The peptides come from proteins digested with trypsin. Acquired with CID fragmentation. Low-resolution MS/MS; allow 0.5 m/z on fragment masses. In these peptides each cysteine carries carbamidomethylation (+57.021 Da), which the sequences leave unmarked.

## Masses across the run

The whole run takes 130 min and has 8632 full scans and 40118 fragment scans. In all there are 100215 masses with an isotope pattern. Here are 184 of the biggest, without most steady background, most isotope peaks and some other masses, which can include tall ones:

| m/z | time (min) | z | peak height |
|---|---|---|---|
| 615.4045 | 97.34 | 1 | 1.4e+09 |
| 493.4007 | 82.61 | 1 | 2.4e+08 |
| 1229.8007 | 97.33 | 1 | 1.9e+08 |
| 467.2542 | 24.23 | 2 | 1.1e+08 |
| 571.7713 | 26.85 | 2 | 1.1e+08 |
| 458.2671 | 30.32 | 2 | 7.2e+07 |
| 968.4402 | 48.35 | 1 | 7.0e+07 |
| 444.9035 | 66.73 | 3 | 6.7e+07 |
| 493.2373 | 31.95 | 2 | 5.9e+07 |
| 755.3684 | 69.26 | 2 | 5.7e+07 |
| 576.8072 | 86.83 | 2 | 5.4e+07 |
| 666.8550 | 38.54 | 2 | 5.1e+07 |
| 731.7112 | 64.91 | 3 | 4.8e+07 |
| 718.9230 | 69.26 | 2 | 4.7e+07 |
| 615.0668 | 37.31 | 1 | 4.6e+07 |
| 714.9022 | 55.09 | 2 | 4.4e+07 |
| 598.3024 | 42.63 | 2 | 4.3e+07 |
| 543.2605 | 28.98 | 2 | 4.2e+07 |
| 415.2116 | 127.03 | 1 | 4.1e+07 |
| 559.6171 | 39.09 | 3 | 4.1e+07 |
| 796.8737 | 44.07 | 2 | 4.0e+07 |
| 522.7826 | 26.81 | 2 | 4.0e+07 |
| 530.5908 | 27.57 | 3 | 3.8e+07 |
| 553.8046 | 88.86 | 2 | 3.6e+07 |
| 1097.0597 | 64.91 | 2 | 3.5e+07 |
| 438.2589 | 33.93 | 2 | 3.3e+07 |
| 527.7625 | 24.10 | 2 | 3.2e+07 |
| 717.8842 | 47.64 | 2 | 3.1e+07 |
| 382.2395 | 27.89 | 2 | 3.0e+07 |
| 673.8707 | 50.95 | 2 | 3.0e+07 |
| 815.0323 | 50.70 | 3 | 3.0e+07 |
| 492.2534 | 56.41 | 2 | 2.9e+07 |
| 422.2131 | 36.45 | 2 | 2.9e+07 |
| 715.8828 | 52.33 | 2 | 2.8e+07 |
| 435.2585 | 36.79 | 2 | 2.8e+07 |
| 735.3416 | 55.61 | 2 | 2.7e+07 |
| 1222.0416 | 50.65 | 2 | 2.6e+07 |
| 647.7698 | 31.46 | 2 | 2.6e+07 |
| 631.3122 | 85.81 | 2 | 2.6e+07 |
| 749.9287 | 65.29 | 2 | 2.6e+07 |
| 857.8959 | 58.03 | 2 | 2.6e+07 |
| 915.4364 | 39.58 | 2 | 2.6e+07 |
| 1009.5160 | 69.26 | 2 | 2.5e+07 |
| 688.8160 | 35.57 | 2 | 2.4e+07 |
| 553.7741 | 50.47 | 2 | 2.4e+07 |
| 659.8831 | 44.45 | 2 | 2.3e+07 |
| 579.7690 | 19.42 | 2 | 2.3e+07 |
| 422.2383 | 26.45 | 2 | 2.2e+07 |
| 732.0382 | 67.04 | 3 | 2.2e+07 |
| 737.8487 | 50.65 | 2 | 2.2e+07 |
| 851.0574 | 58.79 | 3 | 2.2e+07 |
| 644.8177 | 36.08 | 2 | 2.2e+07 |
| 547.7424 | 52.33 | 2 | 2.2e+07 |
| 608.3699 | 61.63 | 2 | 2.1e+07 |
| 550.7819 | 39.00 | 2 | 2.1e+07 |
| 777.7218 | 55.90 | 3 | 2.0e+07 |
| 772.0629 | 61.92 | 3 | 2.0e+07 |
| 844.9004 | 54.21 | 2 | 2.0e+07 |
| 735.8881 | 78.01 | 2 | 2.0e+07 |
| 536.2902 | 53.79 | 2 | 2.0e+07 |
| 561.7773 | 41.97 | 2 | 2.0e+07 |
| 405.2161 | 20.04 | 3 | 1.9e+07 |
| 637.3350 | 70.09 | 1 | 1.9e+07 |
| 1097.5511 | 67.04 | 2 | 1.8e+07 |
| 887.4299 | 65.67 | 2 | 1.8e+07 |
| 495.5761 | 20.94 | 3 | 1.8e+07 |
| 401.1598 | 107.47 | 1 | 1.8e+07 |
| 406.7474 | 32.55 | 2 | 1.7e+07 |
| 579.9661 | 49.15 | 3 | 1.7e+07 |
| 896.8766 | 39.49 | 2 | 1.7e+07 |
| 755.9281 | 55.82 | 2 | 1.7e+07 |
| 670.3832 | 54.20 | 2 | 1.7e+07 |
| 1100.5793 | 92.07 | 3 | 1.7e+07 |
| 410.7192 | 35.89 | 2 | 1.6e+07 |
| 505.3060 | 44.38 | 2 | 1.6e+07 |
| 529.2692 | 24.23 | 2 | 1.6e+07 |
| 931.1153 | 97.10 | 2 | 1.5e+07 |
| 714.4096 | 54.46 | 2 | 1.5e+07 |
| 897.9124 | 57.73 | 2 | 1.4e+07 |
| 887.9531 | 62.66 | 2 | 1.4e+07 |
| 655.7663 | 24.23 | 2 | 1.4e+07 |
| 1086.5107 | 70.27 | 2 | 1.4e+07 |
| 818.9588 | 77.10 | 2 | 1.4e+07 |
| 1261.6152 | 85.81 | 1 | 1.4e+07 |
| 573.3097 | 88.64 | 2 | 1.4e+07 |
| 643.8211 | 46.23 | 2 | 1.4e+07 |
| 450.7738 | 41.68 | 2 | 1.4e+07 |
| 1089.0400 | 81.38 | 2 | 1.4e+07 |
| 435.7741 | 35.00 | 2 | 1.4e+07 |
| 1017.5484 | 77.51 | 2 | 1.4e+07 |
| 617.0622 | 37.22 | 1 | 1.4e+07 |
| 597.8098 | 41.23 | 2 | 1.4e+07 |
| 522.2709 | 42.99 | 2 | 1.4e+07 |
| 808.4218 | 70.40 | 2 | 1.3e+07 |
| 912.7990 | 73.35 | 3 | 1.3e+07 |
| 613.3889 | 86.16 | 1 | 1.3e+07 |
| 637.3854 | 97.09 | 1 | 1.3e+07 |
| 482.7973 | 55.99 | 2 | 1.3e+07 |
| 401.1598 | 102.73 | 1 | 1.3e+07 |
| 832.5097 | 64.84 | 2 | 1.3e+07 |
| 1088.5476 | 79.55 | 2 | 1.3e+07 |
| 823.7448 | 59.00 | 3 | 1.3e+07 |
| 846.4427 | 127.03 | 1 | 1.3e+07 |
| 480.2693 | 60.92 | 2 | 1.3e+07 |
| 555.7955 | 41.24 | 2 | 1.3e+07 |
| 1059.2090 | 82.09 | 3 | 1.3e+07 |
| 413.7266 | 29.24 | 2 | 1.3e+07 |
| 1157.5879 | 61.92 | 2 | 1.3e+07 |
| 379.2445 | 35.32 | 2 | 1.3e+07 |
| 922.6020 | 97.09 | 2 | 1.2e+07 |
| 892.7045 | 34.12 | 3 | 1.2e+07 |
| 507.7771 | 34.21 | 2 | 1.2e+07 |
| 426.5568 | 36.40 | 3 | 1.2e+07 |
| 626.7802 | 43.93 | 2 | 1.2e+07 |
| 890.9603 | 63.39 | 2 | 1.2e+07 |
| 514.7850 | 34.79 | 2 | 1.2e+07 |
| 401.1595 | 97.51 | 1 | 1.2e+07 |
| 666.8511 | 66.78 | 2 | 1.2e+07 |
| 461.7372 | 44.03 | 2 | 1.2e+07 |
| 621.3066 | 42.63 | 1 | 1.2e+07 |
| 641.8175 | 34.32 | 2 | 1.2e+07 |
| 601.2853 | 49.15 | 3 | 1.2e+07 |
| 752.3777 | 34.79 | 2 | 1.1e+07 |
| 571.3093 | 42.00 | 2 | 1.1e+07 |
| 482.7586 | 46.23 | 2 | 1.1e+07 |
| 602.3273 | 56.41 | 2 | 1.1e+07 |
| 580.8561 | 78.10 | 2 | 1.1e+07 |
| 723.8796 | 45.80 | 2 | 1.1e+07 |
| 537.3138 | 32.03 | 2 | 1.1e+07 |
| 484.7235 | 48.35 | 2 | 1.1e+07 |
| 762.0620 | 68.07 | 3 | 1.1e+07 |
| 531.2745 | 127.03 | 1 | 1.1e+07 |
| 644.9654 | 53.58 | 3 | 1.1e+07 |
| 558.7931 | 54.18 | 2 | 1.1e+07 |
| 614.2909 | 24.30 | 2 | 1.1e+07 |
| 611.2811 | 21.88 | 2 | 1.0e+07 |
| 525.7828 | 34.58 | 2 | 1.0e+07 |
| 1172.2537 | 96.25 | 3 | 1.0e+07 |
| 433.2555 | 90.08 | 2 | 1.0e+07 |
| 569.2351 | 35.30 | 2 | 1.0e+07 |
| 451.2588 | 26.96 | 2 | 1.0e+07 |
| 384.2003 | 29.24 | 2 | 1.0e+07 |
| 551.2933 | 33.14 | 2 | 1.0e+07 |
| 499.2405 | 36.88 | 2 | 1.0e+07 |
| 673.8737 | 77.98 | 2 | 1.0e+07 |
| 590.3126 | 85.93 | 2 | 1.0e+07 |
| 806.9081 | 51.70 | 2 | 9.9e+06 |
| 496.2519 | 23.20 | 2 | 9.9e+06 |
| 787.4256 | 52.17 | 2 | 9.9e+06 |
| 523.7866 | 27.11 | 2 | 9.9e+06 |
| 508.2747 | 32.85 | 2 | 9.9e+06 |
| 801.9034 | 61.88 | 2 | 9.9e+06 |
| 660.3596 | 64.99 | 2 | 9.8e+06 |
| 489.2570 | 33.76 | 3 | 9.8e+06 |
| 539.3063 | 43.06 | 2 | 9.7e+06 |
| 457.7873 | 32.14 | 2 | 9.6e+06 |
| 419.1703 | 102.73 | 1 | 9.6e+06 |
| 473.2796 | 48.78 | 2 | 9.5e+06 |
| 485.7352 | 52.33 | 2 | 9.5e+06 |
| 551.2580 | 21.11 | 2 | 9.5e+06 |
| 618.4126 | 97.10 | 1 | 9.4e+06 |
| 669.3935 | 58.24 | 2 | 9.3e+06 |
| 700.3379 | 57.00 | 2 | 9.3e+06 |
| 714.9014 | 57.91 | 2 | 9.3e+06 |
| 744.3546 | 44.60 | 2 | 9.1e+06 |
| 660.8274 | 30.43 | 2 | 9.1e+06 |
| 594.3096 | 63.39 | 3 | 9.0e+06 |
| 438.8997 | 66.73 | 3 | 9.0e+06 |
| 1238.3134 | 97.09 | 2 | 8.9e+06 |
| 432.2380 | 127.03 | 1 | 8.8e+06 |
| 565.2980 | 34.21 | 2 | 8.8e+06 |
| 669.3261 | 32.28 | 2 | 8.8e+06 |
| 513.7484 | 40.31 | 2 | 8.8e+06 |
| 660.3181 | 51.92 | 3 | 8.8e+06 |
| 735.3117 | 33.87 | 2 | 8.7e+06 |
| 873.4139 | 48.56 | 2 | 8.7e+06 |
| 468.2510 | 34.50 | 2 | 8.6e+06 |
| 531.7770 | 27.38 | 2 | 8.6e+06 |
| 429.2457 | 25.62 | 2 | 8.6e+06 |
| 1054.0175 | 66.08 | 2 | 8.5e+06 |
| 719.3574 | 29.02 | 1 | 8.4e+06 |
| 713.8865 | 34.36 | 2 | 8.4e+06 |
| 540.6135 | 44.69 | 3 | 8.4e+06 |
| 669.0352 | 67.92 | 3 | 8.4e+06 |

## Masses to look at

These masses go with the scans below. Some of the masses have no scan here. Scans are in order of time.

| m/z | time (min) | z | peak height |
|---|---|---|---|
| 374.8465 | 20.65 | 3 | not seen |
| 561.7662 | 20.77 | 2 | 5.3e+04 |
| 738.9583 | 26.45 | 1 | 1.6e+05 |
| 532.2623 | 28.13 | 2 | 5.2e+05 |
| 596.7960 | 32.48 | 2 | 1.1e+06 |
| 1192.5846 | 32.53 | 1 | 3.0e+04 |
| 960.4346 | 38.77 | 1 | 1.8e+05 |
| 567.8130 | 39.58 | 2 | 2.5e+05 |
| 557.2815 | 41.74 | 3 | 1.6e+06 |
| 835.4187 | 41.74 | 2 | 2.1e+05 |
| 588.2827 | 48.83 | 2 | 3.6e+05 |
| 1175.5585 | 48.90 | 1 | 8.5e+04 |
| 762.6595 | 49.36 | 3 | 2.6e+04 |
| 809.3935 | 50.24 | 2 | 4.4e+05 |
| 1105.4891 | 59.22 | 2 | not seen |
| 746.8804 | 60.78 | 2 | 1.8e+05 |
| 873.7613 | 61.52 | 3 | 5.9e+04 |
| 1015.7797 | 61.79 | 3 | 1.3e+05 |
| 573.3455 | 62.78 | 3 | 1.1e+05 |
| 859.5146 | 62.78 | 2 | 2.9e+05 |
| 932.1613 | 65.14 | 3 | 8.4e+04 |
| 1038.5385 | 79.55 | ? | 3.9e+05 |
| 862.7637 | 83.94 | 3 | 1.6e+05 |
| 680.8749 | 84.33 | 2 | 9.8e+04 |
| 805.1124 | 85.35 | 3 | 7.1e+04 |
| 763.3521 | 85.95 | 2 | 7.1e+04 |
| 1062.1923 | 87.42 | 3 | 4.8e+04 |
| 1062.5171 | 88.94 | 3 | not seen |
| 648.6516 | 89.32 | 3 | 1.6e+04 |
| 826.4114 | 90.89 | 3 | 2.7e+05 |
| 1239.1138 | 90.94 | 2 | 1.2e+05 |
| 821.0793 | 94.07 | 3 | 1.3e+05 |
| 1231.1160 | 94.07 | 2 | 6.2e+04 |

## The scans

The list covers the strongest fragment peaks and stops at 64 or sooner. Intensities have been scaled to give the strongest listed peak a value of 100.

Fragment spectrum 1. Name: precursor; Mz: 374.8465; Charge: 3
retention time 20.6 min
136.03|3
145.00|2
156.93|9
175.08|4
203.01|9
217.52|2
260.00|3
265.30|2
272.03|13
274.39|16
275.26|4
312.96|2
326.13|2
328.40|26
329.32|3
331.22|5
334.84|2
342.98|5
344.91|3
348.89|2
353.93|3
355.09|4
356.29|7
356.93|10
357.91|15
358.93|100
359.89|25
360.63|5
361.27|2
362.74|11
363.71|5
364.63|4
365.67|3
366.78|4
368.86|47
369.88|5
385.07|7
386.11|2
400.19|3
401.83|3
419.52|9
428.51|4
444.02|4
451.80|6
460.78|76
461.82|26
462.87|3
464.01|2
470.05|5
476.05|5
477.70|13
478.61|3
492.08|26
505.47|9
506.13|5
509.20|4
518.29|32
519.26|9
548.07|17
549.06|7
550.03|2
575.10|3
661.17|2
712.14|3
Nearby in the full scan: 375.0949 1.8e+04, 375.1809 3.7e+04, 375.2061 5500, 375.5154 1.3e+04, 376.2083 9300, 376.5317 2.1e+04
Sequence: SDCVIYTHK
Confidence: secure
Not ruled out: none in contention
Ions assigned: 460.78 is y7^2+, 368.86 is precursor-18^3+, 518.29 is y8^2+, 548.07 is y4, 274.39 is y4^2+, 362.74 is b3, 203.01 is b2, 385.07 is y3, 549.06 is y4 13C, 575.10 is b5, 136.03 is immonium Y, 386.11 is y3 13C, 661.17 is y5

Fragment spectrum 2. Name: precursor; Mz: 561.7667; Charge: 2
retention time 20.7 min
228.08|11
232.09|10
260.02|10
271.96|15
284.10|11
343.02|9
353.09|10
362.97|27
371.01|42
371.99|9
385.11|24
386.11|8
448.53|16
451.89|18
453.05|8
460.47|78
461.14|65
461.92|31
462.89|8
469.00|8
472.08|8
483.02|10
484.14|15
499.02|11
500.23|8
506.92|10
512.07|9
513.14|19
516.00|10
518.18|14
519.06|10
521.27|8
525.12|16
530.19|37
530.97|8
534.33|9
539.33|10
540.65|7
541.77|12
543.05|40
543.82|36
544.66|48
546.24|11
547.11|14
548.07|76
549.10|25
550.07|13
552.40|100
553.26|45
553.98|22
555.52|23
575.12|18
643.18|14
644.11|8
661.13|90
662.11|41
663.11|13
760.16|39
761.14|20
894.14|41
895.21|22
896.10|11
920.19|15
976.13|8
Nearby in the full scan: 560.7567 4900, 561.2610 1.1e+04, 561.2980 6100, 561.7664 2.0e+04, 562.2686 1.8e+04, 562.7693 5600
Same neutral mass as scan 1, in a different charge state and at about the same time. Recurring here: scan 1's b3, b5, y3, y4, y5, y7^2+ and y8^2+.
Sequence: SDCVIYTHK
Confidence: secure
Not ruled out: none in contention
Ions assigned: 552.40 is precursor-18^2+, 661.13 is y5, 460.47 is y7^2+, 548.07 is y4, 662.11 is y5 13C, 760.16 is y6, 362.97 is b3, 549.10 is y4 13C, 385.11 is y3, 761.14 is y6 13C, 575.12 is b5, 920.19 is y7, 643.18 is y5-18, 518.18 is y8^2+, 284.10 is y2, 976.13 is b8, 386.11 is y3 13C

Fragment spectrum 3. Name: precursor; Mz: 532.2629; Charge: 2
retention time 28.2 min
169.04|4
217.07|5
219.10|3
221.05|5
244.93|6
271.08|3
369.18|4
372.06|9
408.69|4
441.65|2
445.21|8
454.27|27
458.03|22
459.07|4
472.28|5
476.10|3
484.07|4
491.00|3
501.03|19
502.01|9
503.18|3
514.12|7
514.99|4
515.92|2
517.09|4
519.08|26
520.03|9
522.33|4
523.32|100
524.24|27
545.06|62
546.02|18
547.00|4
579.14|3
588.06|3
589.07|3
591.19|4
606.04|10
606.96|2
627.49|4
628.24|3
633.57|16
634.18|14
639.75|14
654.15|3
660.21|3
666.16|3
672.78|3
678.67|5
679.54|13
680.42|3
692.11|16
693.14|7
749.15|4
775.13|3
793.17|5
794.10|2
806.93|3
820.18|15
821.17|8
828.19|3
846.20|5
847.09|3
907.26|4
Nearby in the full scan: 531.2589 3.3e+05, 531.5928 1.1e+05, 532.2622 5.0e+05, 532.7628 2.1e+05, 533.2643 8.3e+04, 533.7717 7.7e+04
Sequence: GVNTFSPEGR
Confidence: favoured
Not ruled out: none in contention
Ions assigned: 523.32 is precursor-18^2+, 545.06 is y5, 454.27 is y8^2+, 519.08 is b5, 458.03 is y4, 501.03 is b5-18, 546.02 is y5 13C, 692.11 is y6, 606.04 is b6, 372.06 is b4, 520.03 is b5 13C, 693.14 is y6 13C, 793.17 is y7, 459.07 is y4 13C, 907.26 is y8, 588.06 is b6-18, 271.08 is b3, 775.13 is y7-18, 606.96 is b6 13C, 794.10 is y7 13C

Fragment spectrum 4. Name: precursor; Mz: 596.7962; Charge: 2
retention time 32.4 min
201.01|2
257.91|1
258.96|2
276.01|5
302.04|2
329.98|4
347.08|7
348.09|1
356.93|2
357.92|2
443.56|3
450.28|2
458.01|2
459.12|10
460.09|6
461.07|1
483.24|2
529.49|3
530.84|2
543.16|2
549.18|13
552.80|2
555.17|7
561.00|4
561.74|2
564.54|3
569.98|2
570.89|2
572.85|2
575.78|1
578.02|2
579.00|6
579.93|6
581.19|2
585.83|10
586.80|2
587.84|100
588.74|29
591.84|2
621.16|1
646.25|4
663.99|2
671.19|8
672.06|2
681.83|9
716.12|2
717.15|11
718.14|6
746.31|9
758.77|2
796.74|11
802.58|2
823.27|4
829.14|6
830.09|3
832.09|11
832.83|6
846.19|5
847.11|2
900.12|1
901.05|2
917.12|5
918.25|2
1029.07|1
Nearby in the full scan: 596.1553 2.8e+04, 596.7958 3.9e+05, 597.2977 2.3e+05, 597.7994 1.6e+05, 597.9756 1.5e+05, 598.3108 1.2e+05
Sequence: QFAEEQLAEK
Confidence: secure
Not ruled out: none in contention
Ions assigned: 587.84 is precursor-18^2+, 717.15 is y6, 459.12 is b4-17 or y8^2+, 718.14 is y6 13C, 458.01 is b4-18, 716.12 is b6-17

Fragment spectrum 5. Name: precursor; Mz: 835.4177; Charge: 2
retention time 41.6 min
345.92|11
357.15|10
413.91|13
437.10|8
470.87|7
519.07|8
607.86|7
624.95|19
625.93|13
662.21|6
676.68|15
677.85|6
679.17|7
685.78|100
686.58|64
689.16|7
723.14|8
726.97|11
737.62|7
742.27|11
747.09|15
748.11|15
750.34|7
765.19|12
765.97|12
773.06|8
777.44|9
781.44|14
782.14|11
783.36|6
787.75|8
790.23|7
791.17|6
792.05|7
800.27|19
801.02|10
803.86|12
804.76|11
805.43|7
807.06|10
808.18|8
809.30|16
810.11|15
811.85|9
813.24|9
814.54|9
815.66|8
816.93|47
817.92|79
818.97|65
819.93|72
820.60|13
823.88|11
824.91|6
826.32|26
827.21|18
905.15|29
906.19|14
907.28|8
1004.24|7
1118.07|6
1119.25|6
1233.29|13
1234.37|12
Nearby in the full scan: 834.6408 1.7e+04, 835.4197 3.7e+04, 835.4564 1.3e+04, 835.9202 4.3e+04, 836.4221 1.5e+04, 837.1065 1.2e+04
Sequence: WLHDNVSAEVAATTR
Confidence: secure
Not ruled out: none in contention
Ions assigned: 685.78 is y13^2+, 905.15 is y9 or b8-18, 826.32 is precursor-18^2+, 800.27 is y8-18, 748.11 is b6-17, 747.09 is y7 or b6-18, 1233.29 is y12, 1234.37 is y12 13C, 765.19 is b6, 742.27 is y14^2+, 437.10 is b3, 519.07 is y5, 1004.24 is y10

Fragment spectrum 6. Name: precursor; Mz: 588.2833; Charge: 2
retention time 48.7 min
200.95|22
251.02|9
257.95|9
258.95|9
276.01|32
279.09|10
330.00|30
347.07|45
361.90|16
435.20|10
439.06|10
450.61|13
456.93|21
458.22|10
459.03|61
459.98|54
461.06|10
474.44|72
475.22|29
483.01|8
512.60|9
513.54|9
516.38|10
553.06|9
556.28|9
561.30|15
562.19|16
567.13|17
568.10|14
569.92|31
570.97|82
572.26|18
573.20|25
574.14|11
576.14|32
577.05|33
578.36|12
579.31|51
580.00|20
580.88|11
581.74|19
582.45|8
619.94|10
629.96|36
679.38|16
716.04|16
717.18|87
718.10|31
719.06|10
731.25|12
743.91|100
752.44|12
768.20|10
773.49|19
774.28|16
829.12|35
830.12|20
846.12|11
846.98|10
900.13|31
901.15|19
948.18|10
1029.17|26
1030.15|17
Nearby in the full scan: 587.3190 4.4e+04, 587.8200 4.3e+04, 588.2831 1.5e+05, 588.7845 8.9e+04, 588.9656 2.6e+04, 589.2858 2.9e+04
Sequence: [Gln->pyro-Glu]-QFAEEQLAEK
Confidence: secure
Not ruled out: none in contention
Ions assigned: 717.18 is y6, 459.03 is b4, 579.31 is precursor-18^2+, 347.07 is y3, 829.12 is b7, 276.01 is y2, 718.10 is y6 13C, 900.13 is b8, 330.00 is b3, 1029.17 is b9, 830.12 is b7 13C, 901.15 is b8 13C, 1030.15 is b9 13C, 716.04 is b6, 846.12 is y7, 258.95 is b2, 257.95 is y2-18

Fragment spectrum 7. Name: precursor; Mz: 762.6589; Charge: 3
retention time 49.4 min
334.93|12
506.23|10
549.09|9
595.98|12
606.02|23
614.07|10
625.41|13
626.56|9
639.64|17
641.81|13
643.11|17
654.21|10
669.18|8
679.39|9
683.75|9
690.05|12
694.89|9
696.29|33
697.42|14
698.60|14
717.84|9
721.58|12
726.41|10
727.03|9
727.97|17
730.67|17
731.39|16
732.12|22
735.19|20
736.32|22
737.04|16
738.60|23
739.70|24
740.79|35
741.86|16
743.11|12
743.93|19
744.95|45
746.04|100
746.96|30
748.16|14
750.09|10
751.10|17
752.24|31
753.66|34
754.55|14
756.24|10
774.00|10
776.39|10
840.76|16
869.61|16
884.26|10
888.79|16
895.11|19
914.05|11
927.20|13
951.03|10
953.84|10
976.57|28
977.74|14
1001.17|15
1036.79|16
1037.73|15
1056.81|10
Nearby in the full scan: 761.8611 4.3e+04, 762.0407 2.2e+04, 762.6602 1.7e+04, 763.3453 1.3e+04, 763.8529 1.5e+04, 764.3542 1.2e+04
Sequence: DDEGKAEVAEAYICEGDVCR
Confidence: probable
Not ruled out: none in contention
Ions assigned: 744.95 is b7, 696.29 is b13^2+, 976.57 is b18^2+, 606.02 is y5, 735.19 is y6, 895.11 is y7, 639.64 is b12^2+, 840.76 is b15^2+, 721.58 is y12^2+, 334.93 is y2, 776.39 is b14^2+, 549.09 is y4

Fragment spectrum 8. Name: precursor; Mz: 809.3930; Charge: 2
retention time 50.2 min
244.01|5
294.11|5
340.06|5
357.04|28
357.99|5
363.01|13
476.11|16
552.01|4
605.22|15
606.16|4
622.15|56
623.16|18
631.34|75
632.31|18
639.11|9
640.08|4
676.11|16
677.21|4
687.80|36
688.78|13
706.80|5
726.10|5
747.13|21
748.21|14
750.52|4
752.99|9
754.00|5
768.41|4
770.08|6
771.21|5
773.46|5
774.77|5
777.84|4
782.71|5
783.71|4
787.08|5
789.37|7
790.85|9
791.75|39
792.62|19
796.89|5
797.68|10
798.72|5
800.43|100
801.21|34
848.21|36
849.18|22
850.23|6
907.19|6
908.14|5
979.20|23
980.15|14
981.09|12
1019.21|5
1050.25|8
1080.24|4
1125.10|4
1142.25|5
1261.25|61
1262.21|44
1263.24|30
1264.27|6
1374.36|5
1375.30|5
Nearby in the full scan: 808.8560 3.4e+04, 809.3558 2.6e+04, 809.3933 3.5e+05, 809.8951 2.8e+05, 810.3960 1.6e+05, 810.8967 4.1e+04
Sequence: QDLPNAMTAAEITDK
Confidence: secure
Not ruled out: none in contention
Ions assigned: 800.43 is precursor-18^2+, 631.34 is y12^2+, 1261.25 is y12, 622.15 is b6-17 or y12-18^2+, 1262.21 is y12 13C, 848.21 is y8, 687.80 is y13^2+, 357.04 is b3, 979.20 is y9, 849.18 is y8 13C, 747.13 is y7, 476.11 is y4, 676.11 is y6, 605.22 is y5, 980.15 is y9 13C, 363.01 is y3, 639.11 is b6, 752.99 is b7-17, 1050.25 is y10, 770.08 is b7, 754.00 is b7-17 13C, 357.99 is b3 13C, 340.06 is b3-17, 1142.25 is b11, 1375.30 is y13 13C, 1374.36 is y13, 640.08 is b6 13C, 677.21 is y6 13C, 606.16 is y5 13C

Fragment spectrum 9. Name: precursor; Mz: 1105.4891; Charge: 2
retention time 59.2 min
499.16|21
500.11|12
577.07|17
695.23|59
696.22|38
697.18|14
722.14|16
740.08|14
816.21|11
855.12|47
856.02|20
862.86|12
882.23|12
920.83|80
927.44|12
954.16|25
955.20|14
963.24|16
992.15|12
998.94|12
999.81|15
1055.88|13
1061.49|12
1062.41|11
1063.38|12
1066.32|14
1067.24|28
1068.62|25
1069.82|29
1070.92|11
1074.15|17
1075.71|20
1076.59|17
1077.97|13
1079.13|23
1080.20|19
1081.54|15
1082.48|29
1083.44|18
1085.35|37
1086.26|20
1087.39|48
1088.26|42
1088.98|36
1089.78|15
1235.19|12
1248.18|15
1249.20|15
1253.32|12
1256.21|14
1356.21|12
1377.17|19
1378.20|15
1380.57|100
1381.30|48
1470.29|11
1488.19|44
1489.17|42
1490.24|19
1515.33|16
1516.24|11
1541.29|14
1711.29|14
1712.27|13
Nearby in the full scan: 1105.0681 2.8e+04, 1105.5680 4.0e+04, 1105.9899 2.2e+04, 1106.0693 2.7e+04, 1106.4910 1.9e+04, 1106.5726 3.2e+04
Sequence: VNAQADAYEYMVDYSQTNK
Confidence: secure
Not ruled out: none in contention
Ions assigned: 855.12 is y7, 1085.35 is y9, 1067.24 is y9-18, 954.16 is y8, 1086.26 is y9 13C, 856.02 is y7 13C, 1377.17 is y11, 577.07 is y5, 963.24 is y16^2+, 722.14 is y6-18, 1248.18 is y10, 1378.20 is y11 13C, 1256.21 is b11, 955.20 is y8 13C, 740.08 is y6, 1055.88 is y18^2+, 998.94 is y17^2+, 1470.29 is b13, 816.21 is b8-17

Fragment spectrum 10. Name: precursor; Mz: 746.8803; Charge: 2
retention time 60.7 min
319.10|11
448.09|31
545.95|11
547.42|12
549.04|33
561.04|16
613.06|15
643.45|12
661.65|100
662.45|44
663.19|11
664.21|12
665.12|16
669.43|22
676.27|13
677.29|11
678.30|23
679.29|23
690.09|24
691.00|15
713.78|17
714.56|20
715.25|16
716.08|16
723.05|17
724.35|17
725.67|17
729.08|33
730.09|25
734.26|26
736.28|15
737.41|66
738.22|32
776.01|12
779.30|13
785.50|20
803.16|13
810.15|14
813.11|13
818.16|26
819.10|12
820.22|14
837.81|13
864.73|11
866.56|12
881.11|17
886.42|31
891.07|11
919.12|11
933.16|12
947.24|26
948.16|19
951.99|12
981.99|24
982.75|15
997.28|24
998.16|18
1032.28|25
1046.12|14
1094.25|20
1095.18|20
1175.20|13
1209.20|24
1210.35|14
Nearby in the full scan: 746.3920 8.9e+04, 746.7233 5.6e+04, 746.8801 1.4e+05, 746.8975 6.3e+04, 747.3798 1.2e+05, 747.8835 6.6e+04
Sequence: VALDFEQELETAK
Confidence: secure
Not ruled out: none in contention
Ions assigned: 661.65 is y11^2+, 737.41 is precursor-18^2+, 448.09 is y4, 947.24 is y8, 818.16 is y7, 690.09 is y6, 1209.20 is y10, 1094.25 is y9, 948.16 is y8 13C, 561.04 is y5, 1210.35 is y10 13C, 803.16 is b7, 819.10 is y7 13C, 319.10 is y3, 545.95 is b5

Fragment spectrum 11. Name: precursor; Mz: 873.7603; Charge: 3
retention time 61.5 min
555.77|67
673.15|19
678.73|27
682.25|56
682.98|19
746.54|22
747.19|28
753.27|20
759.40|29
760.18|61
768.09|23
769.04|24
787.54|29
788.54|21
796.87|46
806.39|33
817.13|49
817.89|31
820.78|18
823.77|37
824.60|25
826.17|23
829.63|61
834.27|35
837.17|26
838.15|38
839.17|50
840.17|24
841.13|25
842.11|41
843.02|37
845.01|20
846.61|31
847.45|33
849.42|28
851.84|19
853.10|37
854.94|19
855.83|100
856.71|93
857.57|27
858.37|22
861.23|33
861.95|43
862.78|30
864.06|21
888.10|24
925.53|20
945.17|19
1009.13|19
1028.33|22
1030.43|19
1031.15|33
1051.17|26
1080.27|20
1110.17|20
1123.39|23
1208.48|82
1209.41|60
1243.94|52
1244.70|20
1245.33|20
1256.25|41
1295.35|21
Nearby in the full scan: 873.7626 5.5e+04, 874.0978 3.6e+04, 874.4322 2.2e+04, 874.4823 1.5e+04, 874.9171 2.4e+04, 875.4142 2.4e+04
Sequence: TPGHPENFETPGVEVTTGPLGQGIAN
Confidence: probable
Not ruled out: none in contention
Ions assigned: 1208.48 is b24^2+, 555.77 is b10^2+, 682.25 is b13^2+, 1243.94 is b25^2+, 796.87 is b15^2+, 1031.15 is b20^2+, 787.54 is b15-18^2+, 747.19 is b14^2+, 1123.39 is b22^2+

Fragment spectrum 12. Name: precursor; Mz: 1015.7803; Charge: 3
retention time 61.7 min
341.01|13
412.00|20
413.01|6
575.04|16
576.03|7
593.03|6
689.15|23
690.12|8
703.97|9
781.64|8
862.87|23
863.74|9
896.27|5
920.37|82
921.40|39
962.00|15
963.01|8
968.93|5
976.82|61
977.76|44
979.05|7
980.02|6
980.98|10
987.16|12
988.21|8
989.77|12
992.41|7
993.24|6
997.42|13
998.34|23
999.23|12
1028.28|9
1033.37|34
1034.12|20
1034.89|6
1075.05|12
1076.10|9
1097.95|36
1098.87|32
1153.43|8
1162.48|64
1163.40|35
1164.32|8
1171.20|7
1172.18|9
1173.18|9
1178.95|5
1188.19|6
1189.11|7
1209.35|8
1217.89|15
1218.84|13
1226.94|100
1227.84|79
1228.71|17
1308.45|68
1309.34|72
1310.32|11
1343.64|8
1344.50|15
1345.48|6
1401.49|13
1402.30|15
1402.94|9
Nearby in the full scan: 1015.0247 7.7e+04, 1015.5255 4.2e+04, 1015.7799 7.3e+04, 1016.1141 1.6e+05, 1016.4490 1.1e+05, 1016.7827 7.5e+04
Sequence: ENDAYEEELLDYEEEEEKVPDSAATK
Confidence: secure
Not ruled out: none in contention
Ions assigned: 1226.94 is y21^2+, 920.37 is y16^2+, 1308.45 is y22^2+, 1162.48 is y20^2+, 976.82 is y17^2+, 1097.95 is y19^2+, 1033.37 is y18^2+, 689.15 is y7, 862.87 is y15^2+ or b14-18^2+, 412.00 is b4-18, 1344.50 is y23^2+, 1401.49 is y24^2+, 341.01 is b3-18, 781.64 is y14^2+, 690.12 is y7 13C, 413.01 is b4-18 13C, 593.03 is b5, 1178.95 is b19^2+

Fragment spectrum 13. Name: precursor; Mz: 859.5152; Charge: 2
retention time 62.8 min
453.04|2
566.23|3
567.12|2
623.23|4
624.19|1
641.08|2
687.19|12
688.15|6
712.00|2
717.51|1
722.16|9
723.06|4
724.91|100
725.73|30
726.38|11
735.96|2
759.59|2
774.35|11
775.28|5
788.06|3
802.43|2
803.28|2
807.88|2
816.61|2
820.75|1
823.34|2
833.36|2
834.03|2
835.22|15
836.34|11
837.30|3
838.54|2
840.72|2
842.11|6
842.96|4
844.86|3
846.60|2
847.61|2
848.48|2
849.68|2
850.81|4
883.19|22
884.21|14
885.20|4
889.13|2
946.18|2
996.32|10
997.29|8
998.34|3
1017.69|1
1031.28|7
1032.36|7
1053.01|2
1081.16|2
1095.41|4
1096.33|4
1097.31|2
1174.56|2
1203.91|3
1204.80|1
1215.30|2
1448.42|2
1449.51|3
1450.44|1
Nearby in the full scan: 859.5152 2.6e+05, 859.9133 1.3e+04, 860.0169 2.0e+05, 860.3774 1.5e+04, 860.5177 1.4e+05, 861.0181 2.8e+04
Sequence: VAVPAGQVLPVPSGVSLK
Confidence: probable
Not ruled out: none in contention
Ions assigned: 724.91 is y15^2+, 883.19 is y9, 835.22 is b9, 884.21 is y9 13C, 687.19 is y7, 774.35 is y16^2+, 996.32 is y10, 722.16 is b8, 1031.28 is b11, 688.15 is y7 13C, 1095.41 is y11, 623.23 is b7, 723.06 is b8 13C, 624.19 is b7 13C

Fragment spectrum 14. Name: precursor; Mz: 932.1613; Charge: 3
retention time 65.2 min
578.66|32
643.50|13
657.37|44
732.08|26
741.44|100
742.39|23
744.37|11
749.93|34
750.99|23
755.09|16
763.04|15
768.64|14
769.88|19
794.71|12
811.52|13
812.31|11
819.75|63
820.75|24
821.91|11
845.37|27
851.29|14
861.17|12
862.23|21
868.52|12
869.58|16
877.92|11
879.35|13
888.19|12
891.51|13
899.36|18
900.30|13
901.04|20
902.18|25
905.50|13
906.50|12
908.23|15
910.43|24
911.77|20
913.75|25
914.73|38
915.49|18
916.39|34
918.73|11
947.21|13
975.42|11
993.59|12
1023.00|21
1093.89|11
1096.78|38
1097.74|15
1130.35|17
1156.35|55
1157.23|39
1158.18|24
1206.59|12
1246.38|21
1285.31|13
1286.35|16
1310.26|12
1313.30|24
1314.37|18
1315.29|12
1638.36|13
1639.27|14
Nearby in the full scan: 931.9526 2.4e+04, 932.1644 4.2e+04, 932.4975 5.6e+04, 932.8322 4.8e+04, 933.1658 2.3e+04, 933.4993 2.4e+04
Sequence: VLAVLNQASCKEPVEPLTIEEVAER
Confidence: secure
Not ruled out: none in contention
Ions assigned: 741.44 is y13^2+, 819.75 is b15^2+, 1156.35 is y10, 657.37 is b12^2+, 1157.23 is y10 13C, 1096.78 is b20^2+, 916.39 is b17-17^2+ or b17-18^2+, 578.66 is y10^2+, 845.37 is y7, 732.08 is y6, 1313.30 is b12, 1023.00 is b19-18^2+, 1314.37 is b12 13C, 755.09 is b14^2+, 1285.31 is y11, 879.35 is b9-17, 993.59 is y17^2+, 1206.59 is y21^2+, 868.52 is b16^2+, 975.42 is b18^2+

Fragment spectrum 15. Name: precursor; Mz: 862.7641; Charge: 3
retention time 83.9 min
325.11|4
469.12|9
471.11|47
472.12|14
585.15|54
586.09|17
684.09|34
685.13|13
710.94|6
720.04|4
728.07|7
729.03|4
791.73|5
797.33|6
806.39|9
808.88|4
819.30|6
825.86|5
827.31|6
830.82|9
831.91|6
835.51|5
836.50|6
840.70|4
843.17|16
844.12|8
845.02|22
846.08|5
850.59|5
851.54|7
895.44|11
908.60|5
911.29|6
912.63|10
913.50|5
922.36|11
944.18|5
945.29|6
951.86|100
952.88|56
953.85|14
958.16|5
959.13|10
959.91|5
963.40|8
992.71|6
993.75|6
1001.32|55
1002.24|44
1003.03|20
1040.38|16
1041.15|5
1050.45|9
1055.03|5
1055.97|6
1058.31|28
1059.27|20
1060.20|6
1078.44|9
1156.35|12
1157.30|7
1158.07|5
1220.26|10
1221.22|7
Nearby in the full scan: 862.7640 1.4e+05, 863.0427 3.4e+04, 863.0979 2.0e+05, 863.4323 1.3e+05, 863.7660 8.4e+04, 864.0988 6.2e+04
Sequence: LGNALMQDPSMSGMLENLVNPVQK
Confidence: probable
Not ruled out: none in contention
Ions assigned: 951.86 is b18^2+, 1001.32 is b19^2+, 585.15 is y5, 471.11 is y4, 684.09 is y6, 1058.31 is b20^2+, 586.09 is y5 13C, 1040.38 is y9, 843.17 is b8, 472.12 is y4 13C, 685.13 is y6 13C, 1156.35 is b22^2+, 922.36 is b9-18, 895.44 is b17^2+, 1220.26 is b23^2+, 469.12 is b5, 1050.45 is y19-18^2+, 844.12 is b8 13C, 728.07 is b7, 911.29 is y8, 797.33 is y7

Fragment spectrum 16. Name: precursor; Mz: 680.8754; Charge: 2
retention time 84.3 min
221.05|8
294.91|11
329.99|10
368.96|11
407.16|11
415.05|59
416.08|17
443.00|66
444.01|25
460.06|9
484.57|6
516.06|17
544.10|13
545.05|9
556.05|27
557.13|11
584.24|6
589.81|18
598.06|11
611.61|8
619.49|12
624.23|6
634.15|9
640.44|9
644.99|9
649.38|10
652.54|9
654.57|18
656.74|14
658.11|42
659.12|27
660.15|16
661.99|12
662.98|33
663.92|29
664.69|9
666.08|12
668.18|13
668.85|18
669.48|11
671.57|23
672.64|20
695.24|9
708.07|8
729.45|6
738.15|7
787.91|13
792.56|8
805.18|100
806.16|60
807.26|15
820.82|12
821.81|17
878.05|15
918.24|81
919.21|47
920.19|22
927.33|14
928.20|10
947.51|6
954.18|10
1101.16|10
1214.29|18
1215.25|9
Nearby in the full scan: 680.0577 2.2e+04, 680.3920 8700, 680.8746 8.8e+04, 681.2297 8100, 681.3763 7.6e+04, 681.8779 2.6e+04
Sequence: [Gln->pyro-Glu]-QAFILFNHFLK
Confidence: secure
Not ruled out: none in contention
Ions assigned: 805.18 is y6, 918.24 is y7, 443.00 is b4, 806.16 is y6 13C, 415.05 is a4, 919.21 is y7 13C, 658.11 is y5, 556.05 is b5, 444.01 is b4 13C, 671.57 is precursor-18^2+, 1214.29 is b10, 589.81 is y9^2+, 516.06 is y8^2+, 544.10 is y4, 557.13 is b5 13C, 407.16 is y3, 954.18 is b8, 329.99 is b3, 1215.25 is b10 13C

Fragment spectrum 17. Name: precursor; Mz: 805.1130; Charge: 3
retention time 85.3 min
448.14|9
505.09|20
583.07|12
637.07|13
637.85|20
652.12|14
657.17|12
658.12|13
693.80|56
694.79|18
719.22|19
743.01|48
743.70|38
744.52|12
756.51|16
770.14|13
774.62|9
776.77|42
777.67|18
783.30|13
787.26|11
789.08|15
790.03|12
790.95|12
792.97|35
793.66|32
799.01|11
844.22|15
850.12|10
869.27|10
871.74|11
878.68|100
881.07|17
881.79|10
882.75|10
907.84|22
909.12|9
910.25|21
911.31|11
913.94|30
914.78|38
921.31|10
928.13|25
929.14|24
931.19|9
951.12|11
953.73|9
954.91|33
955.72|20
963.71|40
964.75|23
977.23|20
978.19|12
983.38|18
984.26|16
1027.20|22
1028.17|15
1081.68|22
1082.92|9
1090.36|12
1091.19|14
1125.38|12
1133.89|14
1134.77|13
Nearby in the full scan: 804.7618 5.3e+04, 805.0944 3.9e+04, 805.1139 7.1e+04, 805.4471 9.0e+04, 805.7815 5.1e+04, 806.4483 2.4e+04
Sequence: VIVNTHAIEPQALVEFFGTLSK
Confidence: secure
Not ruled out: none in contention
Ions assigned: 693.80 is b13^2+, 743.01 is b14^2+, 954.91 is b17^2+, 928.13 is y8, 1027.20 is y9, 910.25 is y8-18, 977.23 is b9, 505.09 is y5, 983.38 is b18^2+, 1028.17 is y9 13C, 652.12 is y6, 1133.89 is b21^2+, 637.07 is b12^2+, 783.30 is y14^2+, 1090.36 is b20^2+, 978.19 is b9 13C, 911.31 is y8-18 13C, 448.14 is y4

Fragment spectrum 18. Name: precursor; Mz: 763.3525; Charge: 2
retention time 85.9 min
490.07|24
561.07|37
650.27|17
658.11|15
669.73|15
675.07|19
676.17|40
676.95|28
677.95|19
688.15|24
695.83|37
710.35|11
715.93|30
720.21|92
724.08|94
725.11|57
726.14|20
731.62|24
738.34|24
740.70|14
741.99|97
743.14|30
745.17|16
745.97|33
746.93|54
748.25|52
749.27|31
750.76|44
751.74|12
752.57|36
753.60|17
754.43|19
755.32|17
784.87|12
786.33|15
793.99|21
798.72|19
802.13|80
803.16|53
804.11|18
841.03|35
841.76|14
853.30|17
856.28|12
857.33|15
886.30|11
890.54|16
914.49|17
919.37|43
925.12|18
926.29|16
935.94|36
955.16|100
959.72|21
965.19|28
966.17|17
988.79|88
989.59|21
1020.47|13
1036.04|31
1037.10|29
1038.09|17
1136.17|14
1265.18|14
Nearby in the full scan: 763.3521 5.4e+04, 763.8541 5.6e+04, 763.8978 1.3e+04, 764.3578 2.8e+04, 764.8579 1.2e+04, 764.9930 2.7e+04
Sequence: EFNPWQYADLSGV
Confidence: probable
Not ruled out: none in contention
Ions assigned: 724.08 is y7, 802.13 is b6, 725.11 is y7 13C, 803.16 is b6 13C, 561.07 is y6, 965.19 is b7, 490.07 is y5, 754.43 is precursor-18^2+, 966.17 is b7 13C

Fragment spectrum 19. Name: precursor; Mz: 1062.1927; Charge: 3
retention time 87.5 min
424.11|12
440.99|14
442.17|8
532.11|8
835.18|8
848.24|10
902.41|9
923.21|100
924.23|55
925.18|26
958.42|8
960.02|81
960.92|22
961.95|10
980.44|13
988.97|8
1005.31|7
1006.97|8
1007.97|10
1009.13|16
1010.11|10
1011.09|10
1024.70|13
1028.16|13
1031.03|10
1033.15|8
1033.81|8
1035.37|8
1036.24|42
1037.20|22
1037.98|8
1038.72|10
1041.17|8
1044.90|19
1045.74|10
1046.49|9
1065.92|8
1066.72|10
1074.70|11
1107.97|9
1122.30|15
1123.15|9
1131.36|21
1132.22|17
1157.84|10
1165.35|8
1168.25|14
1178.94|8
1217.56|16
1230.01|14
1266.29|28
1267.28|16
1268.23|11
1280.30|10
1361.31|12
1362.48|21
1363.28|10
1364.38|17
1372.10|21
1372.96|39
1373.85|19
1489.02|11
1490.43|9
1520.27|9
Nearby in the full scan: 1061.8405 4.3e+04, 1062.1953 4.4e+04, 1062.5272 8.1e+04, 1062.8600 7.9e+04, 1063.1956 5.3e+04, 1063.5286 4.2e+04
Sequence: GLNGVPDVVECSYVESNVTELPFFASQVK
Confidence: probable
Not ruled out: none in contention
Ions assigned: 923.21 is y8, 960.02 is b18^2+, 924.23 is y8 13C, 1036.24 is y9, 1372.96 is y24^2+, 1266.29 is y11 or y22^2+, 1037.20 is y9 13C, 1131.36 is b21^2+, 1362.48 is b25^2+ or a13, 1122.30 is b11-18 or b21-18^2+, 440.99 is b5, 980.44 is b10, 1074.70 is b20^2+, 848.24 is y15^2+, 1065.92 is b20-18^2+, 532.11 is y5, 1165.35 is y10

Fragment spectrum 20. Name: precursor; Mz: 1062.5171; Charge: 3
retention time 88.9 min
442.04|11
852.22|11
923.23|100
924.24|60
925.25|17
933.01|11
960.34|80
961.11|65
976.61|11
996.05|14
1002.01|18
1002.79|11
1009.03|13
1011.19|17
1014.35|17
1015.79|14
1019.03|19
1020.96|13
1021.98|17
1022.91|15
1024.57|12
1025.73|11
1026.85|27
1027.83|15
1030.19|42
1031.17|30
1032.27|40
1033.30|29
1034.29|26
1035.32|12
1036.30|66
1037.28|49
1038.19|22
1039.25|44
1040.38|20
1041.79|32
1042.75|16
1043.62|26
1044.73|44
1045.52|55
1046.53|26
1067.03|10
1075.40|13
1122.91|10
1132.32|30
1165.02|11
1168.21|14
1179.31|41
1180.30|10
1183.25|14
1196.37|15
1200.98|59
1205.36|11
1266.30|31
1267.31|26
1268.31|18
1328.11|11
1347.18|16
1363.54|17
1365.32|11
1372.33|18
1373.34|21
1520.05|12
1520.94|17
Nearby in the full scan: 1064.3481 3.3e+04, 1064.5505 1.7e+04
Relative to scan 19, the neutral mass is about 0.97 Da heavier. Recurring here: that scan's b18^2+, y8 and y9.
Sequence: GLN[Deamidated]GVPDVVECSYVESNVTELPFFASQVK
Confidence: favoured
Not ruled out: GLNGVPDVVECSYVESN[Deamidated]VTELPFFASQVK (outside chance)
Ions assigned, assuming the first: 923.23 is y8, 960.34 is b18^2+, 1036.30 is y9, 924.24 is y8 13C, 1037.28 is y9 13C, 1266.30 is y11 or y22^2+, 1132.32 is b21^2+, 1373.34 is b13-18, 1372.33 is y24^2+, 1002.01 is b19-18^2+, 1011.19 is b19^2+, 1075.40 is b20^2+, 1520.05 is b28^2+, 442.04 is b5, 852.22 is b9, 1365.32 is y12, 1122.91 is b21-18^2+

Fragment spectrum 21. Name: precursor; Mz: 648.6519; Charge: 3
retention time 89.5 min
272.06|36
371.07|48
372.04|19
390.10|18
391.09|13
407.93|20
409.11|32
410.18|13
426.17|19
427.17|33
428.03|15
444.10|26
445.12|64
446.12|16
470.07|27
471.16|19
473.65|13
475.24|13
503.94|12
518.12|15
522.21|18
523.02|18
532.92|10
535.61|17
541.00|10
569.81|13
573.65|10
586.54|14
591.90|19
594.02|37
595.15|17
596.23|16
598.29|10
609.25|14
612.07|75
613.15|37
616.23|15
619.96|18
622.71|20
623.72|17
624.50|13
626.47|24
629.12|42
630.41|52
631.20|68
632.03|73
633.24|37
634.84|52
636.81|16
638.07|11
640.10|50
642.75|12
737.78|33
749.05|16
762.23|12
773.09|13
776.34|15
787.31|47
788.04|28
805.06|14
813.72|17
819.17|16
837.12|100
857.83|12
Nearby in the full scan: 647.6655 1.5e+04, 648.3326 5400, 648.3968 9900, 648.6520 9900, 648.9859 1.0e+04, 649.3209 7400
Sequence: unassigned

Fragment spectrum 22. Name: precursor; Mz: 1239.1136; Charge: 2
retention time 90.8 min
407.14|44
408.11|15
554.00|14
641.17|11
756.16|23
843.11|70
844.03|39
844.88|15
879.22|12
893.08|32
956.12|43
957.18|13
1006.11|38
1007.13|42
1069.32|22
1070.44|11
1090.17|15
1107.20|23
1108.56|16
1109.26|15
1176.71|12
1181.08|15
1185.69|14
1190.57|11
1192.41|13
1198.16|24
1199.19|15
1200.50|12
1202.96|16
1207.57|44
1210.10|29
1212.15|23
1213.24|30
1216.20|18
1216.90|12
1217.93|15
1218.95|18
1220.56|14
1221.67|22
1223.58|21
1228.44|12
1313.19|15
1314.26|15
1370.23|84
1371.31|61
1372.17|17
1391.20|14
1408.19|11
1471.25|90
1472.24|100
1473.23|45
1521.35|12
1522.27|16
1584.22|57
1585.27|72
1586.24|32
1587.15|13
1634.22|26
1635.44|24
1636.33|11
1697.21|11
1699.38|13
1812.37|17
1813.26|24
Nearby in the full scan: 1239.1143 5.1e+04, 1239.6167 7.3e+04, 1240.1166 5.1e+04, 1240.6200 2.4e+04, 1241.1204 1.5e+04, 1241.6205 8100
Sequence: M[Oxidation]LLYQDIITGDELLSDSFPYK
Confidence: secure
Not ruled out: none in contention
Ions assigned: 1472.24 is y13 13C, 1471.25 is y13, 1370.23 is y12, 843.11 is y7, 1371.31 is y12 13C, 407.14 is y3, 956.12 is y8, 844.03 is y7 13C, 1006.11 is b8, 893.08 is b7, 1198.16 is y10, 756.16 is y6, 1107.20 is b9, 1069.32 is y9, 1313.19 is y11, 408.11 is y3 13C, 1199.19 is y10 13C, 1314.26 is y11 13C, 1090.17 is b9-17, 554.00 is y4, 1391.20 is b12-17, 957.18 is y8 13C, 1521.35 is b13, 1070.44 is y9 13C, 641.17 is y5, 1408.19 is b12

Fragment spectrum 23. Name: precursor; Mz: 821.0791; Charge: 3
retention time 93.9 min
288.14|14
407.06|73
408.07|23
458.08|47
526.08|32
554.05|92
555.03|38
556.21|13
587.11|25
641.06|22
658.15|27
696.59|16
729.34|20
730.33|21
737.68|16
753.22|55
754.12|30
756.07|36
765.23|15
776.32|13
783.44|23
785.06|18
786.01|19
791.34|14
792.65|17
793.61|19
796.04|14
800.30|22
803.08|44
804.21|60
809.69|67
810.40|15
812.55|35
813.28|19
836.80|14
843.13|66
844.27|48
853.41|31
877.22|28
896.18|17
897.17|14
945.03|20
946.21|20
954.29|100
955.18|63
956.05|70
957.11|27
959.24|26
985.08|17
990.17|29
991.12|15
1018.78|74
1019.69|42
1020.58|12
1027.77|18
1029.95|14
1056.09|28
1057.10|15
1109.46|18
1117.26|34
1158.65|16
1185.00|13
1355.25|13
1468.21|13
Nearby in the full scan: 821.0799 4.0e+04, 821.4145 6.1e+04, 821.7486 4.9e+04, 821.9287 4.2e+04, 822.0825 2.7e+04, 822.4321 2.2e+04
Compared with scan 22, the neutral mass is about 16.00 Da lighter. Recurring here: that scan's y3, y4, y5, y6, y7 and y8. Moved by the same mass: that scan's b7 to 877.22, b8 to 990.17.
Sequence: MLLYQDIITGDELLSDSFPYK
Confidence: probable
Not ruled out: none in contention
Ions assigned: 954.29 is b17^2+, 554.05 is y4, 1018.78 is b18-18^2+, 407.06 is y3, 956.05 is y8, 809.69 is b14^2+, 843.13 is y7, 753.22 is b13^2+, 555.03 is y4 13C, 756.07 is y6, 853.41 is b15^2+, 990.17 is b8, 877.22 is b7, 957.11 is y8 13C, 408.07 is y3 13C, 641.06 is y5, 1027.77 is b18^2+, 1109.46 is y19^2+, 792.65 is y14^2+, 696.59 is b12^2+, 991.12 is b8 13C

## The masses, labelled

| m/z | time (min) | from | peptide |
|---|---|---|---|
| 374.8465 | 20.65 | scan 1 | SDCVIYTHK |
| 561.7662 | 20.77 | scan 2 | SDCVIYTHK |
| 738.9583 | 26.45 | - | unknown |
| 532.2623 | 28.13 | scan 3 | GVNTFSPEGR (uncertain) |
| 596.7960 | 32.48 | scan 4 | QFAEEQLAEK |
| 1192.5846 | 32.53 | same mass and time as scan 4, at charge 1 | QFAEEQLAEK |
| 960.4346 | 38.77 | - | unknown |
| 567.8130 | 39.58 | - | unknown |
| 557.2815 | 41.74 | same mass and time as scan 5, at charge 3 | WLHDNVSAEVAATTR |
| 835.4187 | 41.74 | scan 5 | WLHDNVSAEVAATTR |
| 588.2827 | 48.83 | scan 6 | [Gln->pyro-Glu]-QFAEEQLAEK |
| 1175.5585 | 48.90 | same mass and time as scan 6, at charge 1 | [Gln->pyro-Glu]-QFAEEQLAEK |
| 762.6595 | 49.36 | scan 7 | DDEGKAEVAEAYICEGDVCR |
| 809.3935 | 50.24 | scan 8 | QDLPNAMTAAEITDK |
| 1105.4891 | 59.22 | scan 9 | VNAQADAYEYMVDYSQTNK |
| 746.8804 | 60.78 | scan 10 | VALDFEQELETAK |
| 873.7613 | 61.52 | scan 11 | TPGHPENFETPGVEVTTGPLGQGIAN |
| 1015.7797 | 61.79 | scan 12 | ENDAYEEELLDYEEEEEKVPDSAATK |
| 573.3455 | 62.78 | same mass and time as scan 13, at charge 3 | VAVPAGQVLPVPSGVSLK |
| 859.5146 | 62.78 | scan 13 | VAVPAGQVLPVPSGVSLK |
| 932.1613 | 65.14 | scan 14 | VLAVLNQASCKEPVEPLTIEEVAER |
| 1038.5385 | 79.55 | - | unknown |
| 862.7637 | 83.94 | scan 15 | LGNALMQDPSMSGMLENLVNPVQK |
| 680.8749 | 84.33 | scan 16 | [Gln->pyro-Glu]-QAFILFNHFLK |
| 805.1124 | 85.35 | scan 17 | VIVNTHAIEPQALVEFFGTLSK |
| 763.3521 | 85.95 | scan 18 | EFNPWQYADLSGV |
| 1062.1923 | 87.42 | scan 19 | GLNGVPDVVECSYVESNVTELPFFASQVK |
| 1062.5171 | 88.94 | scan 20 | GLN[Deamidated]GVPDVVECSYVESNVTELPFFASQVK (uncertain) |
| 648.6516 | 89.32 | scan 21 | unknown |
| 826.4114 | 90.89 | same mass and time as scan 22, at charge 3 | M[Oxidation]LLYQDIITGDELLSDSFPYK |
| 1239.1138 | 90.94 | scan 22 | M[Oxidation]LLYQDIITGDELLSDSFPYK |
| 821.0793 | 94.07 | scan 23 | MLLYQDIITGDELLSDSFPYK |
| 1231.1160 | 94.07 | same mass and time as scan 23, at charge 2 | MLLYQDIITGDELLSDSFPYK |